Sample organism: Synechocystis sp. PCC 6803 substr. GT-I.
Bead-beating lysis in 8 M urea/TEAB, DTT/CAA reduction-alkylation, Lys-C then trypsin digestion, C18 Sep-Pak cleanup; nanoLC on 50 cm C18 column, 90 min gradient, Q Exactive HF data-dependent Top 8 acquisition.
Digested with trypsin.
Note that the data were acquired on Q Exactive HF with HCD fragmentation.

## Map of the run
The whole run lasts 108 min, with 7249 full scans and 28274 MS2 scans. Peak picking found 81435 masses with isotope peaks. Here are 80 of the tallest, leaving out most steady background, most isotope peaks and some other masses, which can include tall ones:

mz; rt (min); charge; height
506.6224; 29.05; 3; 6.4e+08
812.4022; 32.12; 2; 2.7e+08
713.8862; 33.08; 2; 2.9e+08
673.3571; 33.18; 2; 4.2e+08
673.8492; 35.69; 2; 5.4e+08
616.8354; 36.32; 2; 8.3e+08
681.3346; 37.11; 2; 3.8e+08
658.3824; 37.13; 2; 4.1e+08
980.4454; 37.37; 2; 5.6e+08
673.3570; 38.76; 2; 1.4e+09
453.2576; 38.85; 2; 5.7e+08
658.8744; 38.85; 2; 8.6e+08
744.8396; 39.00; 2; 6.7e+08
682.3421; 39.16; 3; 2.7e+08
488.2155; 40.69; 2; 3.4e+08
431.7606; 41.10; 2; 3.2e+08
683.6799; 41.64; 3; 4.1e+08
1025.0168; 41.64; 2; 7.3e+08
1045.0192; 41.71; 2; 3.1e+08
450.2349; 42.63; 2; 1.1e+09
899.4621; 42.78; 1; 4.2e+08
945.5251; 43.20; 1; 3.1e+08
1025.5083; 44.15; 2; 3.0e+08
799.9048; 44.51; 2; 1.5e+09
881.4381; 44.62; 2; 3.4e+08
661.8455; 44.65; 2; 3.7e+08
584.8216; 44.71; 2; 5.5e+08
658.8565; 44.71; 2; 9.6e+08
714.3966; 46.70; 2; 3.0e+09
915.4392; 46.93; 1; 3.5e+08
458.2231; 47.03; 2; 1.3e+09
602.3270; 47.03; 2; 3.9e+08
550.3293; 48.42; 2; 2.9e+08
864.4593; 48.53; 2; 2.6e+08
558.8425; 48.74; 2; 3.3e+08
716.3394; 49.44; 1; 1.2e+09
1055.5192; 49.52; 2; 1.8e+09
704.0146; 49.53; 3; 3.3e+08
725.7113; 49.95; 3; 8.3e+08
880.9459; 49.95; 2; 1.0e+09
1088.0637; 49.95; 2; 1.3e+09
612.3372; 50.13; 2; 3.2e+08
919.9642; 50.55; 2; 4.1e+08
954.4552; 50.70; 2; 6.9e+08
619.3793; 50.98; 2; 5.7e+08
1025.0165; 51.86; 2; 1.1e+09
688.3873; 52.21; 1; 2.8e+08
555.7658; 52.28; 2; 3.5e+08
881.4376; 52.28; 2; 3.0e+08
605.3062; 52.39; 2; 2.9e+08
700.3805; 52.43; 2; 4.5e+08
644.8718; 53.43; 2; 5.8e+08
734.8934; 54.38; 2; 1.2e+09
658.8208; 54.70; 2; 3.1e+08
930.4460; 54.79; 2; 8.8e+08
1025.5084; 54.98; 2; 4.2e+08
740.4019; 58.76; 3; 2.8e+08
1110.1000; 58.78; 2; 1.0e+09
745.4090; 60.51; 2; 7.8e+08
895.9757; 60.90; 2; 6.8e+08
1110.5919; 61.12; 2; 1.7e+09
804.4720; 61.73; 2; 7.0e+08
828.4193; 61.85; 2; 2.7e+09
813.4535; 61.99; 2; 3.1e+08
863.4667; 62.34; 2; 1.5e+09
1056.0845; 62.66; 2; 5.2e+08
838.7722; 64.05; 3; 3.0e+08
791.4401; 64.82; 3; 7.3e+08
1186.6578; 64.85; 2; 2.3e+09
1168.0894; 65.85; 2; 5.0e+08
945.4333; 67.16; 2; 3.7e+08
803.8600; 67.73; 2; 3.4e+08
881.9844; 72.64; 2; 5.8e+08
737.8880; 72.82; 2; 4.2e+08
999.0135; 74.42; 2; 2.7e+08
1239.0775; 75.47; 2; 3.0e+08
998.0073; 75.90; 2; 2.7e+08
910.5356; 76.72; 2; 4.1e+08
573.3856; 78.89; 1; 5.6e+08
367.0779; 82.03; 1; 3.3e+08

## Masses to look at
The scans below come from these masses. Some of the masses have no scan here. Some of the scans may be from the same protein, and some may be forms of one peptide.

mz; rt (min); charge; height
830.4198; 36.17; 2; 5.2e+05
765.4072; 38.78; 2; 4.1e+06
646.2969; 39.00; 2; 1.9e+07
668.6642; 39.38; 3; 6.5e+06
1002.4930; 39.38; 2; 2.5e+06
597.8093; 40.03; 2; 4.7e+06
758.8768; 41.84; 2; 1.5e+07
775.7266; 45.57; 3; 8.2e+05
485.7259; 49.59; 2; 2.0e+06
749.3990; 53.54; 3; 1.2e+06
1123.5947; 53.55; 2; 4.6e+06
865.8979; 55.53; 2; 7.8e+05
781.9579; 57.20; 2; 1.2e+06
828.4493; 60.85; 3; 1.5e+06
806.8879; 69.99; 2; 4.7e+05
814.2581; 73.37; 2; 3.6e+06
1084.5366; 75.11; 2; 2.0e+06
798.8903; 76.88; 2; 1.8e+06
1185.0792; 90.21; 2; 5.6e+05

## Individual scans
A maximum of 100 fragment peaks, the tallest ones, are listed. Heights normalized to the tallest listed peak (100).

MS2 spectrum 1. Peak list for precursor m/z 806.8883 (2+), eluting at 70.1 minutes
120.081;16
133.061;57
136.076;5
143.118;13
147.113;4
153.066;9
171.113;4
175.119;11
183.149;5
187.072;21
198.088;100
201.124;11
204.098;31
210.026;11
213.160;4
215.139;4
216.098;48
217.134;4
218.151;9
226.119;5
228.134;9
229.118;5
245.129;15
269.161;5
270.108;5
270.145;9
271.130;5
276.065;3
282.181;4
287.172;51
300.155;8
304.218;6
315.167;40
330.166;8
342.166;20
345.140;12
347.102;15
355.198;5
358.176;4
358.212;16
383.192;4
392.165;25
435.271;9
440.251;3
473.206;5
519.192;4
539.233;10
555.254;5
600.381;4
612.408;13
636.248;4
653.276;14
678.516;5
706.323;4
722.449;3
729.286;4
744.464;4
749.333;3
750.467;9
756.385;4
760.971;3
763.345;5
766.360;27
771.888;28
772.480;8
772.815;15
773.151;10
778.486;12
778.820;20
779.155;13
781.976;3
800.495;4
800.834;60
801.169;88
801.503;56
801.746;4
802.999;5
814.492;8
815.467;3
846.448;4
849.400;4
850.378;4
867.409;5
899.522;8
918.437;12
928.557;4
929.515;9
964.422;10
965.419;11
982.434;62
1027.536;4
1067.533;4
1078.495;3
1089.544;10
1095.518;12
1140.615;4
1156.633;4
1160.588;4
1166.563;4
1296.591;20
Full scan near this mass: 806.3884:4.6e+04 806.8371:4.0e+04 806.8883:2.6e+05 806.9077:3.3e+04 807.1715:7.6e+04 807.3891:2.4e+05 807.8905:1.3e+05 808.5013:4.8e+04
Peak identities: 133.061 -> y1 +N; 204.098 -> y2 +A; 216.098 -> b3 +GSA; 315.167 -> b4 +V; 706.323 -> b7 +PFM(ox); 1296.591 -> b12; 187.072 -> y2-NH3; 300.155 -> y3-NH3; 198.088 -> b3-H2O; 287.172 -> a4; 330.166 -> int(LTD); 355.198 -> int(SAVP); 392.165 -> int(PFM(ox)); 539.233 -> int(PFM(ox)F); 653.276 -> int(PFM(ox)FN); 766.360 -> int(PFM(ox)FNL); 120.081 -> immonium F
Candidates, best first:
* GSAVPFM(ox)FNLTDLAN (confidence 0.90)
Protein: Prohibitin (phb, P72754)

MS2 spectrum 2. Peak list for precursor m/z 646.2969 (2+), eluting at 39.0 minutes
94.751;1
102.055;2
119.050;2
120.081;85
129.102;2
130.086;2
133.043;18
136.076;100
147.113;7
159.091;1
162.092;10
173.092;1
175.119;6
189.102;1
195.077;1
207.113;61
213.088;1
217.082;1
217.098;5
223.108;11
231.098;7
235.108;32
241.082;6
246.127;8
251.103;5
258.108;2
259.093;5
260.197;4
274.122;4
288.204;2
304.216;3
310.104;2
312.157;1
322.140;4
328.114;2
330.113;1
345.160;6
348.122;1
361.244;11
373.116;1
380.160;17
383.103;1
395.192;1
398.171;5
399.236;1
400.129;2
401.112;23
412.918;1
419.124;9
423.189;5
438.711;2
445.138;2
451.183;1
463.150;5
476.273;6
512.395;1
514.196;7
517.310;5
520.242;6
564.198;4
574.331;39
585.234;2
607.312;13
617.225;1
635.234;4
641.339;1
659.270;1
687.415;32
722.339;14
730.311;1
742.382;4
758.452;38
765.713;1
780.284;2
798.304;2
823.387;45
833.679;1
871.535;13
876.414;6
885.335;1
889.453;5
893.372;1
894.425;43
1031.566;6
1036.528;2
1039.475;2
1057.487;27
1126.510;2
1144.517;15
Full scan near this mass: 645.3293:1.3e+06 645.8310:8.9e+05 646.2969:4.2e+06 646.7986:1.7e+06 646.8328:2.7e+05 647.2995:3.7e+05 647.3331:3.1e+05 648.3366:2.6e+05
Peak identities: 147.113 -> y1 +K; 260.197 -> y2 +I; 361.244 -> y3 +T; 476.273 -> y4 +D; 607.312 -> y5 +M; 722.339 -> y6 +D; 823.387 -> y7 +T; 894.425 -> y8 +A; 1057.487 -> y9 +Y; 1144.517 -> y10 +S; 235.108 -> b2 +FS; 398.171 -> b3 +Y; 129.102 -> y1-H2O; 130.086 -> y1-NH3; 876.414 -> y8-H2O; 438.711 -> y8-H2O^2+; 1039.475 -> y9-H2O; 520.242 -> y9-H2O^2+; 1126.510 -> y10-H2O; 217.098 -> b2-H2O; 380.160 -> b3-H2O; 207.113 -> a2; 173.092 -> int(AT); 217.082 -> int(TD); 223.108 -> int(SY-CO); 251.103 -> int(SY); 322.140 -> int(SYA); 330.113 -> int(TDM-H2O); 348.122 -> int(TDM); 423.189 -> int(SYAT); 451.183 -> int(YATD); 463.150 -> int(TDMD); 120.081 -> immonium F; 136.076 -> immonium Y
Candidates, best first:
* FSYATDMDTIK (confidence 0.99)
Protein: Aspartate aminotransferase (aspC, Q55128)

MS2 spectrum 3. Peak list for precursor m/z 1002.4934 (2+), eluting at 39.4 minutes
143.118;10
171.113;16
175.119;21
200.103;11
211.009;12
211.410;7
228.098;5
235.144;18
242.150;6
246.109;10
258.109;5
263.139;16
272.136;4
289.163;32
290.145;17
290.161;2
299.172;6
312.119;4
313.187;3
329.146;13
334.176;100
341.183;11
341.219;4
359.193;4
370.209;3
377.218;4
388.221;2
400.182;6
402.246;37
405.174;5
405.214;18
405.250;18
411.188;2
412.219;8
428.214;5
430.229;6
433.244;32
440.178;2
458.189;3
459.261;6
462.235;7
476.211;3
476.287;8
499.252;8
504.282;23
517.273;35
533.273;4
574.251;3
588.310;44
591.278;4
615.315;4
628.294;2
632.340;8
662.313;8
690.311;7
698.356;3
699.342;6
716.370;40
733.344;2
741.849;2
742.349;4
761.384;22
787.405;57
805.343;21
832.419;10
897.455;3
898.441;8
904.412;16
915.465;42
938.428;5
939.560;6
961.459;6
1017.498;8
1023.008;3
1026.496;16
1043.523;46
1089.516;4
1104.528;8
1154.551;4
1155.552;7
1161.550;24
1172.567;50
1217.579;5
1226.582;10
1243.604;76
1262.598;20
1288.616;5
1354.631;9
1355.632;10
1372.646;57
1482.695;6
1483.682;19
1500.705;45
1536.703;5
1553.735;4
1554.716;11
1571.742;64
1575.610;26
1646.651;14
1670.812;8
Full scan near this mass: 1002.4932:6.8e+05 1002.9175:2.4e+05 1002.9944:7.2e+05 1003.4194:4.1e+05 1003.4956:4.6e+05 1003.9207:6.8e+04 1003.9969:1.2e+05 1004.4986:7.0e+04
Peak identities: 175.119 -> y1 +R; 289.163 -> y2 +N; 402.246 -> y3 +I; 517.273 -> y4 +D; 588.310 -> y5 +A; 716.370 -> y6 +Q; 787.405 -> y7 +A; 915.465 -> y8 +Q; 1043.523 -> y9 +Q; 1172.567 -> y10 +E; 1243.604 -> y11 +A; 1372.646 -> y12 +E; 1500.705 -> y13 +Q; 1571.742 -> y14 +A; 1670.812 -> y15 +V; 171.113 -> b2 +AV; 334.176 -> b3 +Y; 433.244 -> b4 +V; 504.282 -> b5 +A; 632.340 -> b6 +Q; 761.384 -> b7 +E; 832.419 -> b8 +A; 961.459 -> b9 +E; 1089.516 -> b10 +Q; 1217.579 -> b11 +Q; 1288.616 -> b12 +A; 272.136 -> y2-NH3; 698.356 -> y6-H2O; 699.342 -> y6-NH3; 897.455 -> y8-H2O; 898.441 -> y8-NH3; 1026.496 -> y9-NH3; 1154.551 -> y10-H2O; 1226.582 -> y11-NH3; 1354.631 -> y12-H2O; 1482.695 -> y13-H2O; 1483.682 -> y13-NH3; 741.849 -> y13-H2O^2+; 742.349 -> y13-NH3^2+; 1553.735 -> y14-H2O; 1554.716 -> y14-NH3; 615.315 -> b6-NH3; 143.118 -> a2; 405.250 -> a4; 476.287 -> a5; 200.103 -> int(AQ); 235.144 -> int(VY-CO); 258.109 -> int(QE); 263.139 -> int(VY); 299.172 -> int(VAQ); 329.146 -> int(AQE); 400.182 -> int(AQEA); 428.214 -> int(VAQE); 458.189 -> int(QEAE); 462.235 -> int(YVAQ); 1355.632 -> y12-H2O M+1
Candidates, best first:
* AVYVAQEAEQQAQADINR (confidence 0.99)
Protein: Prohibitin (phb, P72754)

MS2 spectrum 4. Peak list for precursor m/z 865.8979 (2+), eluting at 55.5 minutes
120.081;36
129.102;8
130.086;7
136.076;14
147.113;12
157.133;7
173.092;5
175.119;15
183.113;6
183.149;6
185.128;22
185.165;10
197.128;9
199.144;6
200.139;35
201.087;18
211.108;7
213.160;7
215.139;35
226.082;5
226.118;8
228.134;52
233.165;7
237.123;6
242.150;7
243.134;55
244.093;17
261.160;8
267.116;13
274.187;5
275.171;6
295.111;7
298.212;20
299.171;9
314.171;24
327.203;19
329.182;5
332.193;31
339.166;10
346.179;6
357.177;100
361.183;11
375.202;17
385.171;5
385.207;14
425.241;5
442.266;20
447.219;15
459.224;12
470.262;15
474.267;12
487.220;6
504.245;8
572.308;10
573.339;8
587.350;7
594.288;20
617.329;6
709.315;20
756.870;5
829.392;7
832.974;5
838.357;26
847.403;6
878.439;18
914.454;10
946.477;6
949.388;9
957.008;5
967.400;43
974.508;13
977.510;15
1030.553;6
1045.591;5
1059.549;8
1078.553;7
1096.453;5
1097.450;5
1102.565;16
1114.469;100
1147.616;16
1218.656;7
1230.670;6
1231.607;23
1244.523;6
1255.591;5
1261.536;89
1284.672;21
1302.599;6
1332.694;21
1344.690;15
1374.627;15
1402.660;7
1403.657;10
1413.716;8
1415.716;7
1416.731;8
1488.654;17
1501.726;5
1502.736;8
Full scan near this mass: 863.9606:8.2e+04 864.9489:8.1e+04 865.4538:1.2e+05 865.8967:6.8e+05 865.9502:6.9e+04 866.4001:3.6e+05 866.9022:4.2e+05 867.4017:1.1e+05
Peak identities: 147.113 -> y1 +K; 275.171 -> y2 +Q; 332.193 -> y3 +G; 447.219 -> y4 +D; 594.288 -> y5 +F; 709.315 -> y6 +D; 838.357 -> y7 +E; 967.400 -> y8 +E; 1114.469 -> y9 +F; 1261.536 -> y10 +F; 1374.627 -> y11 +L; 1488.654 -> y12 +N; 243.134 -> b2 +IE; 357.177 -> b3 +N; 470.262 -> b4 +L; 617.329 -> b5 +F; 129.102 -> y1-H2O; 130.086 -> y1-NH3; 949.388 -> y8-H2O; 1096.453 -> y9-H2O; 1097.450 -> y9-NH3; 339.166 -> b3-H2O; 215.139 -> a2; 329.182 -> a3; 442.266 -> a4; 226.082 -> int(EN-H2O); 233.165 -> int(LF-CO); 244.093 -> int(EN); 261.160 -> int(LF); 375.202 -> int(NLF); 504.245 -> int(ENLF); 120.081 -> immonium F
Candidates, best first:
* IENLFFEEDFDGQK (confidence 0.99)
Protein: Slr7024 protein (slr7024, Q6ZEH4)
Probable co-eluting peptide: VQVFMQDVEETLYK (2+), giving 228.134 -> b2; 327.203 -> b3; 1255.591 -> y10; 1402.660 -> y11; 1501.726 -> y12

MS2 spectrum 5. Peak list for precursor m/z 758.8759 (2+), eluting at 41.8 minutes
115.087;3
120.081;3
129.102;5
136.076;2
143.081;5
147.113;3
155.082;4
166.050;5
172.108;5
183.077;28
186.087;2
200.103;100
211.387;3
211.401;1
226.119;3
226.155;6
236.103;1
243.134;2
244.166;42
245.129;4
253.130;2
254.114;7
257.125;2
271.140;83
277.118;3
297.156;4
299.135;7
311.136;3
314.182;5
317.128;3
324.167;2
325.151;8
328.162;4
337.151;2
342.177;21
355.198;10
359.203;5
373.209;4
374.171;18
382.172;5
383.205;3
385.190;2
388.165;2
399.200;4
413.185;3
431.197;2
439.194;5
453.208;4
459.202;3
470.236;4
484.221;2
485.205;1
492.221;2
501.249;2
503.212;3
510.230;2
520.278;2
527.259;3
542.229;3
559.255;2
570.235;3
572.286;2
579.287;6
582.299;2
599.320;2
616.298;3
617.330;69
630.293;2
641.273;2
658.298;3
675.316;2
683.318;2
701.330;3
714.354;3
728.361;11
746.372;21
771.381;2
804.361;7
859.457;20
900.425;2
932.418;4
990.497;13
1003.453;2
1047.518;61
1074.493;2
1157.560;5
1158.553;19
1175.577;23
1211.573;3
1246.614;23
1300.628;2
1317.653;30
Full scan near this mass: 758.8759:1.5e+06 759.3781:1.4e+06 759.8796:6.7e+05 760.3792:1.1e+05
Peak identities: 147.113 -> y1 +K; 244.166 -> y2 +P; 373.209 -> y3 +E; 520.278 -> y4 +F; 617.330 -> y5 +P; 746.372 -> y6 +E; 859.457 -> y7 +I; 990.497 -> y8 +M; 1047.518 -> y9 +G; 1175.577 -> y10 +Q; 1246.614 -> y11 +A; 1317.653 -> y12 +A; 200.103 -> b2 +AQ; 271.140 -> b3 +A; 342.177 -> b4 +A; 470.236 -> b5 +Q; 527.259 -> b6 +G; 658.298 -> b7 +M; 771.381 -> b8 +I; 900.425 -> b9 +E; 129.102 -> y1-H2O; 226.155 -> y2-H2O; 355.198 -> y3-H2O; 599.320 -> y5-H2O; 728.361 -> y6-H2O; 1157.560 -> y10-H2O; 1158.553 -> y10-NH3; 579.287 -> y10-H2O^2+; 1300.628 -> y12-NH3; 714.354 -> y13-H2O^2+; 183.077 -> b2-NH3; 253.130 -> b3-H2O; 254.114 -> b3-NH3; 324.167 -> b4-H2O; 325.151 -> b4-NH3; 453.208 -> b5-NH3; 510.230 -> b6-NH3; 641.273 -> b7-NH3; 172.108 -> a2; 314.182 -> a4; 115.087 -> int(AA-CO); 143.081 -> int(AA); 186.087 -> int(QG); 243.134 -> int(IE); 245.129 -> int(PF); 257.125 -> int(AQG); 277.118 -> int(FE); 317.128 -> int(QGM); 328.162 -> int(AAQG); 374.171 -> int(EPF); 388.165 -> int(AQGM); 399.200 -> int(QAAQ); 431.197 -> int(GMIE); 503.212 -> int(EPFE); 120.081 -> immonium F
Candidates, best first:
* AQAAQGMIEPFEPK (confidence 0.99)
Protein: Sll1258 protein (sll1258, P74073)

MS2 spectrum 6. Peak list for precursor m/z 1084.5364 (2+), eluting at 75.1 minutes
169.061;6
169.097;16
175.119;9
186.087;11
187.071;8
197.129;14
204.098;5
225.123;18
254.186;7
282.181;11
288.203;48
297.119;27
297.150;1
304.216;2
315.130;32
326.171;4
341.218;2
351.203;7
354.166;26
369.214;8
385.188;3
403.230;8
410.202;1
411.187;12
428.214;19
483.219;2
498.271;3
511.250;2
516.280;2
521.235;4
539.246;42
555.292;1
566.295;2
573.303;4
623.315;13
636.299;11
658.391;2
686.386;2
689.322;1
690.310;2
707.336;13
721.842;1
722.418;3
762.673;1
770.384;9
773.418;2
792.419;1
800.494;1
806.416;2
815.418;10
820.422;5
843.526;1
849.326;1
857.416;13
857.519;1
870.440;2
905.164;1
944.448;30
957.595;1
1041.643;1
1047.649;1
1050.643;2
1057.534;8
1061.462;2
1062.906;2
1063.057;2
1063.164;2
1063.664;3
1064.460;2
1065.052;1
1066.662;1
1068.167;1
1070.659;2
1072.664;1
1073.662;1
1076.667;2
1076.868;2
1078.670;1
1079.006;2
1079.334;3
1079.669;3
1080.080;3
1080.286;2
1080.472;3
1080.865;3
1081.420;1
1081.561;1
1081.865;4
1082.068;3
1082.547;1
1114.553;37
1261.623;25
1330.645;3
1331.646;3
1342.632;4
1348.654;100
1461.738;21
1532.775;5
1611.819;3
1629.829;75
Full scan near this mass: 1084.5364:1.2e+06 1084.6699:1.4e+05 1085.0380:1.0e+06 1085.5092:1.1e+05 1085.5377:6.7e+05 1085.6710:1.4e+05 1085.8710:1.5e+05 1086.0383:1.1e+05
Peak identities: 175.119 -> y1 +R; 288.203 -> y2 +I; 403.230 -> y3 +D; 566.295 -> y4 +Y; 623.315 -> y5 +G; 770.384 -> y6 +F; 857.416 -> y7 +S; 944.448 -> y8 +S; 1057.534 -> y9 +L; 1114.553 -> y10 +G; 1261.623 -> y11 +F; 1348.654 -> y12 +S; 1461.738 -> y13 +I; 1532.775 -> y14 +A; 1629.829 -> y15 +P; 815.418 -> y15^2+; 225.123 -> b2 +(pyro)-QI; 354.166 -> b3 +E; 411.187 -> b4 +G; 539.246 -> b5 +Q; 636.299 -> b6 +P; 707.336 -> b7 +A; 820.422 -> b8 +I; 1330.645 -> y12-H2O; 1611.819 -> y15-H2O; 806.416 -> y15-H2O^2+; 870.440 -> y16-H2O^2+; 521.235 -> b5-H2O; 689.322 -> b7-H2O; 690.310 -> b7-NH3; 197.129 -> a2; 326.171 -> a3; 511.250 -> a5; 169.061 -> int(EG-H2O); 169.097 -> int(PA); 186.087 -> int(GQ); 187.071 -> int(EG); 282.181 -> int(PAI); 297.119 -> int(EGQ-H2O); 315.130 -> int(EGQ); 369.214 -> int(PAIS); 428.214 -> int(IEGQ); 516.280 -> int(PAISF); 573.303 -> int(PAISFG); 1331.646 -> y12-H2O M+1
Candidates, best first:
* (pyro)-QIEGQPAISFGLSSFGYDIR (confidence 0.99)
Protein: Sll1258 protein (sll1258, P74073)

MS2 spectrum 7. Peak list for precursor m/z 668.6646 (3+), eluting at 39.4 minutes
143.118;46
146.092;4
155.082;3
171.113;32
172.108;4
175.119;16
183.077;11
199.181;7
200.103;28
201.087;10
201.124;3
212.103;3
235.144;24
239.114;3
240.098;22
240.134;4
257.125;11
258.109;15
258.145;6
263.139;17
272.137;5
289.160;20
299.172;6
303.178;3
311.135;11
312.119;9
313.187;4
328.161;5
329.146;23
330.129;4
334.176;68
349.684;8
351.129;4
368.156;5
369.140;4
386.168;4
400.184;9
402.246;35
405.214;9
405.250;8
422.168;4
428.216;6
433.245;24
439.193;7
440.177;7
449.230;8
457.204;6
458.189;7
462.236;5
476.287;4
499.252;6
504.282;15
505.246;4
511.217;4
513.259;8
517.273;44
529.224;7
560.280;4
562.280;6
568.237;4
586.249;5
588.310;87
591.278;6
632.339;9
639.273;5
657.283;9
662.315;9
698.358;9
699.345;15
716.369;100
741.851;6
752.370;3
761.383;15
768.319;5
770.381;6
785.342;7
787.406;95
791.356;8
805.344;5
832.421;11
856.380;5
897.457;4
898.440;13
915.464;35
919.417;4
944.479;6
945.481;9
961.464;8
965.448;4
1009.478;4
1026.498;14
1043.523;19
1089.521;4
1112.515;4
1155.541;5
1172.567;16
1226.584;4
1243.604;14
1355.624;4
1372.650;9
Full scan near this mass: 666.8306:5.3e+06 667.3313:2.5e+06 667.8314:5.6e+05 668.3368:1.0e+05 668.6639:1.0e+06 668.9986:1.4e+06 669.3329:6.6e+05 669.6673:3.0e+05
The same neutral mass as scan 3, in a different charge state and at about the same time. Recurring here: that scan's y5, y6, y7, y8, y9, y10, y11 and y12.
Peak identities: 175.119 -> y1 +R; 289.160 -> y2 +N; 402.246 -> y3 +I; 517.273 -> y4 +D; 588.310 -> y5 +A; 716.369 -> y6 +Q; 787.406 -> y7 +A; 915.464 -> y8 +Q; 1043.523 -> y9 +Q; 1172.567 -> y10 +E; 1243.604 -> y11 +A; 1372.650 -> y12 +E; 171.113 -> b2 +AV; 334.176 -> b3 +Y; 433.245 -> b4 +V; 504.282 -> b5 +A; 632.339 -> b6 +Q; 761.383 -> b7 +E; 832.421 -> b8 +A; 961.464 -> b9 +E; 1089.521 -> b10 +Q; 272.137 -> y2-NH3; 698.358 -> y6-H2O; 699.345 -> y6-NH3; 349.684 -> y6-H2O^2+; 770.381 -> y7-NH3; 897.457 -> y8-H2O; 898.440 -> y8-NH3; 449.230 -> y8-H2O^2+; 1026.498 -> y9-NH3; 513.259 -> y9-H2O^2+; 1155.541 -> y10-NH3; 1226.584 -> y11-NH3; 1355.624 -> y12-NH3; 741.851 -> y13-H2O^2+; 143.118 -> a2; 405.250 -> a4; 476.287 -> a5; 172.108 -> int(AQ-CO); 183.077 -> int(EA-H2O); 200.103 -> int(AQ); 201.087 -> int(EA); 235.144 -> int(VY-CO); 240.098 -> int(QE-H2O); 257.125 -> int(QQ); 258.109 -> int(QE); 263.139 -> int(VY); 299.172 -> int(VAQ); 311.135 -> int(AQE-H2O); 312.119 -> int(EAE-H2O); 328.161 -> int(QQA); 329.146 -> int(AQE); 330.129 -> int(EAE); 368.156 -> int(EQQ-H2O); 386.168 -> int(EQQ); 400.184 -> int(AQEA); 428.216 -> int(VAQE); 457.204 -> int(AEQQ); 458.189 -> int(QEAE); 462.236 -> int(YVAQ)
Candidates, best first:
* AVYVAQEAEQQAQADINR (confidence 0.99)
Protein: Prohibitin (phb, P72754)

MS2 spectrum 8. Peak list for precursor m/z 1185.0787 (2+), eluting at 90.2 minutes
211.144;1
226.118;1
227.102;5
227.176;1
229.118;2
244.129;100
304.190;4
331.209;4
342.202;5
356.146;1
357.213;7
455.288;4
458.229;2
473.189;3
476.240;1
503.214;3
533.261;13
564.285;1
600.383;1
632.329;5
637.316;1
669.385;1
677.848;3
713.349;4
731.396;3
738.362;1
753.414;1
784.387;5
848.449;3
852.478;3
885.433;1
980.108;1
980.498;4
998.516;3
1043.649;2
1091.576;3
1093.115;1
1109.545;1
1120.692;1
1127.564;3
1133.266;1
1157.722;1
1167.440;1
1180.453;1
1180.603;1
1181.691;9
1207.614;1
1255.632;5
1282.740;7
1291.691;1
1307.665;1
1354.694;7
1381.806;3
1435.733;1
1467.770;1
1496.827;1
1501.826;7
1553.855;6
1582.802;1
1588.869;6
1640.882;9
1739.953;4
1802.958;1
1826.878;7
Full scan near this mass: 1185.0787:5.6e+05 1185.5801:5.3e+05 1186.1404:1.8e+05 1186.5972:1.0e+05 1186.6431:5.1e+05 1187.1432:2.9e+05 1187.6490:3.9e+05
Peak identities: 244.129 -> y2 +PQ; 357.213 -> y3 +L; 503.214 -> b4; 713.349 -> b6 +PI; 784.387 -> b7 +A; 885.433 -> b8 +T; 998.516 -> b9 +L; 1127.564 -> b10 +E; 1255.632 -> b11 +Q; 1354.694 -> b12 +V; 1467.770 -> b13 +L; 1582.802 -> b14 +D; 1826.878 -> b16 +ED; 226.118 -> y2-H2O; 227.102 -> y2-NH3; 980.498 -> b9-H2O; 1109.545 -> b10-H2O; 211.144 -> int(PI); 229.118 -> int(LD); 356.146 -> int(PEE); 473.189 -> int(LDED); 637.316 -> int(PEEPIA)
Candidates, best first:
* FPEEPIATLEQVLDEDWLPQ (confidence 0.99)
Protein: Slr1814 protein (slr1814, P73699)

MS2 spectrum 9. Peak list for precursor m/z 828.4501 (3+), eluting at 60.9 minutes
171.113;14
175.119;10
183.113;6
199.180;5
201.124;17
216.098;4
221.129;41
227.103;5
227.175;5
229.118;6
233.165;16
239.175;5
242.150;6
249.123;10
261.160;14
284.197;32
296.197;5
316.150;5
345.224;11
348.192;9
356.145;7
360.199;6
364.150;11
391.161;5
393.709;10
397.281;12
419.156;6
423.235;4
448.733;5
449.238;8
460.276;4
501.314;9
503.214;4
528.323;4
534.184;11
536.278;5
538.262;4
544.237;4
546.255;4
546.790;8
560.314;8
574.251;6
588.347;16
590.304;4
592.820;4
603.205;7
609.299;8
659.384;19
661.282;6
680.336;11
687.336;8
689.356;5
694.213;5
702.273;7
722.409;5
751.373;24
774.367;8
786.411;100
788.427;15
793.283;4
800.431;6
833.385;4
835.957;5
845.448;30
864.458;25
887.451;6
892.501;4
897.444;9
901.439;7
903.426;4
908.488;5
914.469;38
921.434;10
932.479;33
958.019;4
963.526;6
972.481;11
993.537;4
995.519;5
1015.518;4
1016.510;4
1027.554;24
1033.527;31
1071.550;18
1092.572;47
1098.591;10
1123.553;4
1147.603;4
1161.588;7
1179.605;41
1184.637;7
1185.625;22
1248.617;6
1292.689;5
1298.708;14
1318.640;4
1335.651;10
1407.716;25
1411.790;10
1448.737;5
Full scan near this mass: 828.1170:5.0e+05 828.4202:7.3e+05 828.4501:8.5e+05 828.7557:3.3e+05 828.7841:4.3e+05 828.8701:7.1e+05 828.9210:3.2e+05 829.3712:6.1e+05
Peak identities: 175.119 -> y1 +R; 360.199 -> y3 +AN; 560.314 -> y5 +TV; 689.356 -> y6 +E; 786.411 -> y7 +P; 393.709 -> y7^2+; 914.469 -> y8 +Q; 1027.554 -> y9 +I; 1098.591 -> y10 +A; 1185.625 -> y11 +S; 1298.708 -> y12 +L; 1411.790 -> y13 +I; 171.113 -> b2 +AV; 284.197 -> b3 +I; 397.281 -> b4 +I; 528.323 -> b5 +M; 972.481 -> b9; 1071.550 -> b10 +V; 1184.637 -> b11 +I; 897.444 -> y8-NH3; 448.733 -> y8-H2O^2+; 1147.603 -> y21-H2O^2+; 449.238 -> y8-H2O^2+ M+1
Candidates, best first:
* AVIIMDSNQVILSAIQPETVANR via the M+1 peak (confidence 0.99)
Protein: Putative regulatory protein ssl2874 (ssl2874, P74607)

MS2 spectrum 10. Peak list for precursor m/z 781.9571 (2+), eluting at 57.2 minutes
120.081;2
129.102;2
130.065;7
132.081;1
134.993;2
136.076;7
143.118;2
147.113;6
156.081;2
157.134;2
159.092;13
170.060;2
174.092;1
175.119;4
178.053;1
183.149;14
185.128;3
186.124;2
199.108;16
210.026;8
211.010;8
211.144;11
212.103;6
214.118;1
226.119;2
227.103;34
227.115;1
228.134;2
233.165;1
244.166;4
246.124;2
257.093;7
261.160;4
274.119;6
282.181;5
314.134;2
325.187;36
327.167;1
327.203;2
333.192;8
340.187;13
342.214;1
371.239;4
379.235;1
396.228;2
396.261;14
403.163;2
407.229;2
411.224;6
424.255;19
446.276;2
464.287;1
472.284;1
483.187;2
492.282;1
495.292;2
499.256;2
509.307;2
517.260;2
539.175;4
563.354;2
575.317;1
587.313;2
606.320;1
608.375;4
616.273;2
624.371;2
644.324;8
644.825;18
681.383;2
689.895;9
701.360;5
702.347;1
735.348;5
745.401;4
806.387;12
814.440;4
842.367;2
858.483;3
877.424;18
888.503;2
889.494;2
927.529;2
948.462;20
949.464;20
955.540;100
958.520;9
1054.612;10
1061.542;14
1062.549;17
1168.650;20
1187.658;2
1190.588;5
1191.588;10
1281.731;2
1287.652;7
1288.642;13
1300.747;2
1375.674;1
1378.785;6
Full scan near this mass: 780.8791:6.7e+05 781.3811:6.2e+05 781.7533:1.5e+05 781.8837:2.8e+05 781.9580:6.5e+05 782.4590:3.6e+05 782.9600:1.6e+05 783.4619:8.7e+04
Peak identities: 175.119 -> y1 +R; 371.239 -> y3 +PV; 472.284 -> y4 +T; 745.401 -> y6 +C(cam)L; 858.483 -> y7 +I; 955.540 -> y8 +P; 1054.612 -> y9 +V; 1168.650 -> y10 +N; 1281.731 -> y11 +L; 1378.785 -> y12 +P; 689.895 -> y12^2+; 185.128 -> b2 +LA; 282.181 -> b3 +P; 509.307 -> b5 +LN; 608.375 -> b6 +V; 681.383 -> y12-NH3^2+; 492.282 -> b5-NH3; 157.134 -> a2; 325.187 -> int(PLN); 327.203 -> int(LNV); 424.255 -> int(PLNV)
Candidates, best first:
* LAPLNVPIC(cam)LTPVR (confidence 0.99)
Protein: Sll7044 protein (sll7044, Q6ZEF4)

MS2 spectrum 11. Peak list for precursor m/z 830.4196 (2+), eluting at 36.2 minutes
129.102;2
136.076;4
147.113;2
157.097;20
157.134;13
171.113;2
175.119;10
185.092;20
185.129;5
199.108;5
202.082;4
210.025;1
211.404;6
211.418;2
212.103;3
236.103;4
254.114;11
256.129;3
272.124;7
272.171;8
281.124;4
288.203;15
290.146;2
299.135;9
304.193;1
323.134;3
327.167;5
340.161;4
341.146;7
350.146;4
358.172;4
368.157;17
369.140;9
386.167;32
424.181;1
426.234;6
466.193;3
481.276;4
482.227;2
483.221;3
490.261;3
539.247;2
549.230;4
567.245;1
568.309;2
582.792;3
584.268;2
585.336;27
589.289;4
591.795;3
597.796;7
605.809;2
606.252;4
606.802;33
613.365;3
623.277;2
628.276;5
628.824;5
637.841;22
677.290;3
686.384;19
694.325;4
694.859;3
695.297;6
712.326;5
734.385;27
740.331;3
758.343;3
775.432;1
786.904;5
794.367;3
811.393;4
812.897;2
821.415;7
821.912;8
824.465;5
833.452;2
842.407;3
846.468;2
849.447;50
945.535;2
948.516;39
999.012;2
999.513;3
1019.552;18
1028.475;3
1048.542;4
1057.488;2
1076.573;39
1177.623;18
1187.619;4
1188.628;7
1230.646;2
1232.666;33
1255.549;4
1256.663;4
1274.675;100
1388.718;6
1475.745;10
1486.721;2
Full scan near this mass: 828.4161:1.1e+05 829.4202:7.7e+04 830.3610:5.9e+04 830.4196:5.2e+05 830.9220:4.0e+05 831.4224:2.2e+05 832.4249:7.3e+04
Peak identities: 175.119 -> y1 +R; 288.203 -> y2 +I; 585.336 -> y5 +PAE; 686.384 -> y6 +T; 849.447 -> y7 +Y; 948.516 -> y8 +V; 1019.552 -> y9 +A; 1076.573 -> y10 +G; 1177.623 -> y11 +T; 1274.675 -> y12 +P; 637.841 -> y12^2+; 1388.718 -> y13 +N; 694.859 -> y13^2+; 1475.745 -> y14 +S; 786.904 -> y15^2+ +P; 185.092 -> b2 +SP; 272.124 -> b3 +S; 386.167 -> b4 +N; 483.221 -> b5 +P; 584.268 -> b6 +T; 712.326 -> b8 +GA; 811.393 -> b9 +V; 568.309 -> y5-NH3; 1256.663 -> y12-H2O; 254.114 -> b3-H2O; 368.157 -> b4-H2O; 369.140 -> b4-NH3; 466.193 -> b5-NH3; 567.245 -> b6-NH3; 623.277 -> b7-H2O; 695.297 -> b8-NH3; 794.367 -> b9-NH3; 1057.488 -> b11-H2O; 157.097 -> a2; 358.172 -> a4; 821.415 -> prec-H2O^2+; 821.912 -> prec-NH3^2+; 171.113 -> int(AV); 199.108 -> int(PT); 202.082 -> int(SN); 212.103 -> int(NP); 256.129 -> int(PTG); 281.124 -> int(PSN-H2O); 299.135 -> int(PSN); 327.167 -> int(PTGA); 426.234 -> int(PTGAV); 136.076 -> immonium Y
Candidates, best first:
* SPSNPTGAVYTPAEIR (confidence 0.99)
Protein: Aspartate aminotransferase (aspC, Q55128)

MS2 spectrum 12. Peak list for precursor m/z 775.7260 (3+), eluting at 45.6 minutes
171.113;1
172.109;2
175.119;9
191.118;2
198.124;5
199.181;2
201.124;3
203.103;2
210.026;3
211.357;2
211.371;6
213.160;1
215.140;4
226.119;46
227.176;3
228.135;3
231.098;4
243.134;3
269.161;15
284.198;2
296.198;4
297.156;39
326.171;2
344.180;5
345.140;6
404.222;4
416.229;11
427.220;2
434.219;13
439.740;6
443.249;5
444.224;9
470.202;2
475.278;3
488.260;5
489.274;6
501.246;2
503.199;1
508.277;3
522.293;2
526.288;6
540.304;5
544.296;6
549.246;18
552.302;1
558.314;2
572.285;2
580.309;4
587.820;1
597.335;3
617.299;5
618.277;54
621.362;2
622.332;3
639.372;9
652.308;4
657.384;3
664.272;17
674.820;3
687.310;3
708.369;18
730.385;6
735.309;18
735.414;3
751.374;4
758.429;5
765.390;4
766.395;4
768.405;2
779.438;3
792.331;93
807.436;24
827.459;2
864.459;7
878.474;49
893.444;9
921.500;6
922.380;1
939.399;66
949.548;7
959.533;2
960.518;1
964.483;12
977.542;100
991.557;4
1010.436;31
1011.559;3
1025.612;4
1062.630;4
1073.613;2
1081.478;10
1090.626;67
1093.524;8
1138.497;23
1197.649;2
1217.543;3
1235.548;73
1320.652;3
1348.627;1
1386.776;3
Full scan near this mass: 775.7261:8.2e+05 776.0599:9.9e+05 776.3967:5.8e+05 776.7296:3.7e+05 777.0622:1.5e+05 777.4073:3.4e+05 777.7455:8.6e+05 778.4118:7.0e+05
Peak identities: 175.119 -> y1 +R; 434.219 -> y3 +C(cam)V; 549.246 -> y4 +D; 664.272 -> y5 +D; 735.309 -> y6 +A; 792.331 -> y7 +G; 939.399 -> y8 +F; 470.202 -> y8^2+; 1010.436 -> y9 +A; 1081.478 -> y10 +A; 1138.497 -> y11 +G; 1235.548 -> y12 +P; 618.277 -> y12^2+; 1348.627 -> y13 +I; 674.820 -> y13^2+; 227.176 -> b2 +LL; 443.249 -> b4 +ES; 580.309 -> b5 +H; 708.369 -> b6 +Q; 807.436 -> b7 +V; 404.222 -> b7^2+; 878.474 -> b8 +A; 439.740 -> b8^2+; 977.542 -> b9 +V; 489.274 -> b9^2+; 1090.626 -> b10 +I; 1386.776 -> b14; 922.380 -> y8-NH3; 1217.543 -> y12-H2O; 959.533 -> b9-H2O; 960.518 -> b9-NH3; 199.181 -> a2; 779.438 -> a7; 949.548 -> a9; 1062.630 -> a10; 171.113 -> int(VA); 213.160 -> int(VI); 215.140 -> int(LE-CO); 226.119 -> int(PGA); 228.135 -> int(QV); 243.134 -> int(LE); 284.198 -> int(AVI); 297.156 -> int(PGAA); 444.224 -> int(PGAAF); 501.246 -> int(PGAAFG)
Candidates, best first:
* LLESHQVAVIPGAAFGADDC(cam)VR (confidence 0.99)
Protein: Aspartate aminotransferase (aspC, Q55128)

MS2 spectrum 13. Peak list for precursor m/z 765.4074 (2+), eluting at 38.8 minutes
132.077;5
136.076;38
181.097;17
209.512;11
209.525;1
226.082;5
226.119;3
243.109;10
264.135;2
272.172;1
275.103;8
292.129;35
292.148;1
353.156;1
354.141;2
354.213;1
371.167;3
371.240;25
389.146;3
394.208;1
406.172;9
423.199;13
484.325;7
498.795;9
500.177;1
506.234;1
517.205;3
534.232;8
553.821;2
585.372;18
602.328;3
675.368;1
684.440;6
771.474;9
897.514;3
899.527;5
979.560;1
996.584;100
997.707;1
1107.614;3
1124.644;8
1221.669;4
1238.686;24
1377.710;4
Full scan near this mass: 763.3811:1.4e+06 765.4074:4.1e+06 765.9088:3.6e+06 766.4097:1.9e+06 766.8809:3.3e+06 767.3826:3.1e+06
Peak identities: 371.240 -> y3 +PRV; 484.325 -> y4 +L; 585.372 -> y5 +T; 684.440 -> y6 +V; 771.474 -> y7 +S; 899.527 -> y8 +Q; 996.584 -> y9 +P; 498.795 -> y9^2+; 1124.644 -> y10 +Q; 1238.686 -> y11 +N; 292.129 -> b2 +YQ; 406.172 -> b3 +N; 534.232 -> b4 +Q; 354.213 -> y3-NH3; 979.560 -> y9-NH3; 1107.614 -> y10-NH3; 553.821 -> y10-H2O^2+; 1221.669 -> y11-NH3; 675.368 -> y12-NH3^2+; 275.103 -> b2-NH3; 389.146 -> b3-NH3; 517.205 -> b4-NH3; 264.135 -> a2; 506.234 -> a4; 226.119 -> int(QP); 243.109 -> int(QN); 371.167 -> int(QNQ); 136.076 -> immonium Y
Candidates, best first:
* YQNQPQSVTLPRV (confidence 0.99)
Protein: Sll1258 protein (sll1258, P74073)

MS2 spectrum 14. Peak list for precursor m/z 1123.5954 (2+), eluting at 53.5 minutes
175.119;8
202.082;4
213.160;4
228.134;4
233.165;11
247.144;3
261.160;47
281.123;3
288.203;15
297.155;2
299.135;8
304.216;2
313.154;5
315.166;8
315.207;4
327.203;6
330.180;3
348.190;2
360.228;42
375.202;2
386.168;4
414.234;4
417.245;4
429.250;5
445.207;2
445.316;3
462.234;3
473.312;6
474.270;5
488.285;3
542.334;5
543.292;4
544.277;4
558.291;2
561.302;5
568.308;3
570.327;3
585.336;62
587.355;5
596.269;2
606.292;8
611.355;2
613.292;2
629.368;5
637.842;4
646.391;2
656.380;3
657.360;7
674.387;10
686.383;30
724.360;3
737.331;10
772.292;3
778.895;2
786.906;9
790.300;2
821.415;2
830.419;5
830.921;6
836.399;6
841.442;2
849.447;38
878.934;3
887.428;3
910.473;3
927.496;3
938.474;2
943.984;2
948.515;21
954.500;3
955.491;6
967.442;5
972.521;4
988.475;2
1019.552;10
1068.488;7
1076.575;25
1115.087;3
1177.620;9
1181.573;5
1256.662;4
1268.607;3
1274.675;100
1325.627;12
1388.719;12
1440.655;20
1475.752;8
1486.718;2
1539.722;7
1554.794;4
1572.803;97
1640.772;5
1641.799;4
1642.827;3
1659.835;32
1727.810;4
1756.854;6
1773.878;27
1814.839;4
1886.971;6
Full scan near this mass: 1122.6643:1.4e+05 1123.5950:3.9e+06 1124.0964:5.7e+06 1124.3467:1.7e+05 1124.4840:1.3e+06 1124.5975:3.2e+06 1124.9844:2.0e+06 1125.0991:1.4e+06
Compared with scan 11, this peptide measures about 586.35 Da heavier. The peaks in common include scan 11's y9, y10, y11, y12, y12^2+, y13, y14 and y15^2+. Moved by the same mass: scan 11's b4 to 972.521 (b9 here).
Peak identities: 175.119 -> y1 +R; 288.203 -> y2 +I; 417.245 -> y3 +E; 488.285 -> y4 +A; 585.336 -> y5 +P; 686.383 -> y6 +T; 849.447 -> y7 +Y; 948.515 -> y8 +V; 1019.552 -> y9 +A; 1076.575 -> y10 +G; 1177.620 -> y11 +T; 1274.675 -> y12 +P; 637.842 -> y12^2+; 1388.719 -> y13 +N; 1475.752 -> y14 +S; 1572.803 -> y15 +P; 786.906 -> y15^2+; 1659.835 -> y16 +S; 830.419 -> y16^2+; 1773.878 -> y17 +N; 1886.971 -> y18 +L; 943.984 -> y18^2+; 261.160 -> b2 +LF; 360.228 -> b3 +V; 473.312 -> b4 +L; 587.355 -> b5 +N; 674.387 -> b6 +S; 972.521 -> b9 +PSN; 568.308 -> y5-NH3; 1256.662 -> y12-H2O; 1554.794 -> y15-H2O; 821.415 -> y16-H2O^2+; 1756.854 -> y17-NH3; 878.934 -> y17-NH3^2+; 570.327 -> b5-NH3; 656.380 -> b6-H2O; 657.360 -> b6-NH3; 841.442 -> b8-NH3; 954.500 -> b9-H2O; 955.491 -> b9-NH3; 233.165 -> a2; 445.316 -> a4; 646.391 -> a6; 1115.087 -> prec-NH3^2+; 202.082 -> int(NS); 213.160 -> int(VL); 228.134 -> int(LN); 247.144 -> int(FV); 281.123 -> int(NSP-H2O); 297.155 -> int(LNS-H2O); 299.135 -> int(NSP); 315.166 -> int(LNS); 327.203 -> int(VLN); 386.168 -> int(NSPS); 414.234 -> int(VLNS); 474.270 -> int(FVLN); 830.921 -> y16^2+ M+1
Candidates, best first:
* LFVLNSPSNPTGAVYTPAEIR (confidence 0.99)
Protein: Aspartate aminotransferase (aspC, Q55128)

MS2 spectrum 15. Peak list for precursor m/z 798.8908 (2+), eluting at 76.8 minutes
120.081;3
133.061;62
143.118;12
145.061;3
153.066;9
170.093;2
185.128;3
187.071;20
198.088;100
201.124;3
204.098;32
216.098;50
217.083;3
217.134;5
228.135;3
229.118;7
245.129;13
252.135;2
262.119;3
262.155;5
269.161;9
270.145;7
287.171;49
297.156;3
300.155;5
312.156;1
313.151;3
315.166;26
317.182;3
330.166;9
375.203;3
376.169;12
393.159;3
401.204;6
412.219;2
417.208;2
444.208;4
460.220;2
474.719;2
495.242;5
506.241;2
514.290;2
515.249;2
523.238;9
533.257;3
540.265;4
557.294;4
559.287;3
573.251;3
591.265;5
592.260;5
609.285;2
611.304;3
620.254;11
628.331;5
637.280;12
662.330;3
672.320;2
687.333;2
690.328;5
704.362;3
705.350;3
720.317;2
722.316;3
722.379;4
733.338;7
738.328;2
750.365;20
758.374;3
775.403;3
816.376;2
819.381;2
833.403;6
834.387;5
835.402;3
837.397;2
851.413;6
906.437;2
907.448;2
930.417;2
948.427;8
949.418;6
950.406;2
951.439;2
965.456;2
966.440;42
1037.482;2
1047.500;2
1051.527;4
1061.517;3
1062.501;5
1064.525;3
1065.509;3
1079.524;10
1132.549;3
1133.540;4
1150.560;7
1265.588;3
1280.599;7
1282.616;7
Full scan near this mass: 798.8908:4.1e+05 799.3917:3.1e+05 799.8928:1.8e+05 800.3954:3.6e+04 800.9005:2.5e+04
Relative to scan 1, this peptide measures about 15.99 Da lighter. The peaks in common include that scan's b3, b4, y1 and y2. Moved by the same mass: scan 1's b7 to 690.328, b12 to 1280.599.
Peak identities: 133.061 -> y1 +N; 204.098 -> y2 +A; 317.182 -> y3 +L; 533.257 -> y5 +TD; 907.448 -> y8 +FNL; 1282.616 -> y11 +PFM; 145.061 -> b2 +GS; 216.098 -> b3 +A; 315.166 -> b4 +V; 412.219 -> b5 +P; 559.287 -> b6 +F; 690.328 -> b7 +M; 837.397 -> b8 +F; 951.439 -> b9 +N; 1064.525 -> b10 +L; 1280.599 -> b12 +TD; 187.071 -> y2-NH3; 300.155 -> y3-NH3; 515.249 -> y5-H2O; 628.331 -> y6-H2O; 1265.588 -> y11-NH3; 198.088 -> b3-H2O; 297.156 -> b4-H2O; 672.320 -> b7-H2O; 819.381 -> b8-H2O; 1047.500 -> b10-NH3; 287.171 -> a4; 662.330 -> a7; 185.128 -> int(LA); 201.124 -> int(DL-CO); 217.083 -> int(TD); 217.134 -> int(PF-CO); 228.135 -> int(NL); 229.118 -> int(DL); 245.129 -> int(PF); 262.119 -> int(FN); 312.156 -> int(LTD-H2O); 330.166 -> int(LTD); 375.203 -> int(FNL); 376.169 -> int(PFM); 393.159 -> int(MFN); 401.204 -> int(TDLA); 444.208 -> int(NLTD); 506.241 -> int(MFNL); 523.238 -> int(PFMF); 637.280 -> int(PFMFN); 750.365 -> int(PFMFNL); 120.081 -> immonium F
Candidates, best first:
* GSAVPFMFNLTDLAN (confidence 0.99)
Protein: Prohibitin (phb, P72754)

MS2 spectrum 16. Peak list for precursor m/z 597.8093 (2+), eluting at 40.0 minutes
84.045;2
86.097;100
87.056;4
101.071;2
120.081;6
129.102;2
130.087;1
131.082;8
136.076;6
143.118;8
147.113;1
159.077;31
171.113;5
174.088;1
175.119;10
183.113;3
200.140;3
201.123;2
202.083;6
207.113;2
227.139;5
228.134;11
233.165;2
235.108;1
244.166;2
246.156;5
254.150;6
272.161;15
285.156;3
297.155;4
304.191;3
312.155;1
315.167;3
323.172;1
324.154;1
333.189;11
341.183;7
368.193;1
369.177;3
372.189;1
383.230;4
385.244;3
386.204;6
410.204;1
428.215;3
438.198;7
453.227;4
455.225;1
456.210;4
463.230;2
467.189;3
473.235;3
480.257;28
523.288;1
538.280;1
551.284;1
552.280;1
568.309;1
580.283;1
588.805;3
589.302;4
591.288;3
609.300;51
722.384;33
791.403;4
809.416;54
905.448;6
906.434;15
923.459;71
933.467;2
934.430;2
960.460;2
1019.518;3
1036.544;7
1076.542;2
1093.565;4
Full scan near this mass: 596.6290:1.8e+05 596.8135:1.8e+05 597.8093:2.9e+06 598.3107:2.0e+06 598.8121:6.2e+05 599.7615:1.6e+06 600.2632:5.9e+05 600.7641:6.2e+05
Peak identities: 175.119 -> y1 +R; 246.156 -> y2 +A; 333.189 -> y3 +S; 480.257 -> y4 +F; 609.300 -> y5 +E; 722.384 -> y6 +L; 809.416 -> y7 +S; 923.459 -> y8 +N; 1036.544 -> y9 +L; 1093.565 -> y10 +G; 159.077 -> b2 +TG; 272.161 -> b3 +L; 386.204 -> b4 +N; 473.235 -> b5 +S; 463.230 -> y4-NH3; 591.288 -> y5-H2O; 791.403 -> y7-H2O; 905.448 -> y8-H2O; 906.434 -> y8-NH3; 453.227 -> y8-H2O^2+; 1019.518 -> y9-NH3; 1076.542 -> y10-NH3; 538.280 -> y10-H2O^2+; 254.150 -> b3-H2O; 368.193 -> b4-H2O; 369.177 -> b4-NH3; 455.225 -> b5-H2O; 456.210 -> b5-NH3; 568.309 -> b6-H2O; 131.082 -> a2; 244.166 -> a3; 588.805 -> prec-H2O^2+; 589.302 -> prec-NH3^2+; 143.118 -> int(GL-CO); 171.113 -> int(GL); 174.088 -> int(NS-CO); 183.113 -> int(SL-H2O); 200.140 -> int(LN-CO); 201.123 -> int(SL); 202.083 -> int(NS); 207.113 -> int(FS-CO); 228.134 -> int(LN); 235.108 -> int(FS); 285.156 -> int(GLN); 297.155 -> int(LNS-H2O); 315.167 -> int(LNS); 372.189 -> int(GLNS); 84.045 -> immonium E-H2O; 86.097 -> immonium L/I; 87.056 -> immonium N; 120.081 -> immonium F
Candidates, best first:
* TGLNSLEFSAR (confidence 0.99)
Protein: Aspartate aminotransferase (aspC, Q55128)

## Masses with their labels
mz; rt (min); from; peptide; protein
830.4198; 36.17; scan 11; SPSNPTGAVYTPAEIR; aspC
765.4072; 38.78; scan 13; YQNQPQSVTLPRV; Sll1258 protein (P74073)
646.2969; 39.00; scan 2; FSYATDMDTIK; aspC
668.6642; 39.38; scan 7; AVYVAQEAEQQAQADINR; phb
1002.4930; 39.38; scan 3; AVYVAQEAEQQAQADINR; phb
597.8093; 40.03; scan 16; TGLNSLEFSAR; aspC
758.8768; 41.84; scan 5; AQAAQGMIEPFEPK; Sll1258 protein (P74073)
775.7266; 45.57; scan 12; LLESHQVAVIPGAAFGADDC(cam)VR; aspC
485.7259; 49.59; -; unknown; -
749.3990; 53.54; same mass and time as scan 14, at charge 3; LFVLNSPSNPTGAVYTPAEIR; aspC
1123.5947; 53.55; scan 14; LFVLNSPSNPTGAVYTPAEIR; aspC
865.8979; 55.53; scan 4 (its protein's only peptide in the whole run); IENLFFEEDFDGQK; Slr7024 protein (Q6ZEH4) (rests on one peptide)
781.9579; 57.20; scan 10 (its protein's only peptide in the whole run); LAPLNVPIC(cam)LTPVR; Sll7044 protein (Q6ZEF4) (rests on one peptide)
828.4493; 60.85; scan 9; AVIIMDSNQVILSAIQPETVANR via the M+1 peak; ssl2874
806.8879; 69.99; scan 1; GSAVPFM(ox)FNLTDLAN; phb
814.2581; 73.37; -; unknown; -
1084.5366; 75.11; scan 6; (pyro)-QIEGQPAISFGLSSFGYDIR; Sll1258 protein (P74073)
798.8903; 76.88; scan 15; GSAVPFMFNLTDLAN; phb
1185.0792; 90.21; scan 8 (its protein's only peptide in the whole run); FPEEPIATLEQVLDEDWLPQ; Slr1814 protein (P73699) (rests on one peptide)

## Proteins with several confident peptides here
- Scans 1, 3, 7 and 15: 2 peptides of Prohibitin (phb, P72754). These scans cover residues 200-217 and 268-282 of its 282 residues.
- Scans 2, 11, 12, 14 and 16: 5 peptides of Aspartate aminotransferase (aspC, Q55128). These scans cover residues 166-186 and 332-375 of its 389 residues.
- Scans 5, 6 and 13: 3 peptides of Sll1258 protein (sll1258, P74073). These scans cover residues 10-23, 27-46 and 181-193 of its 193 residues.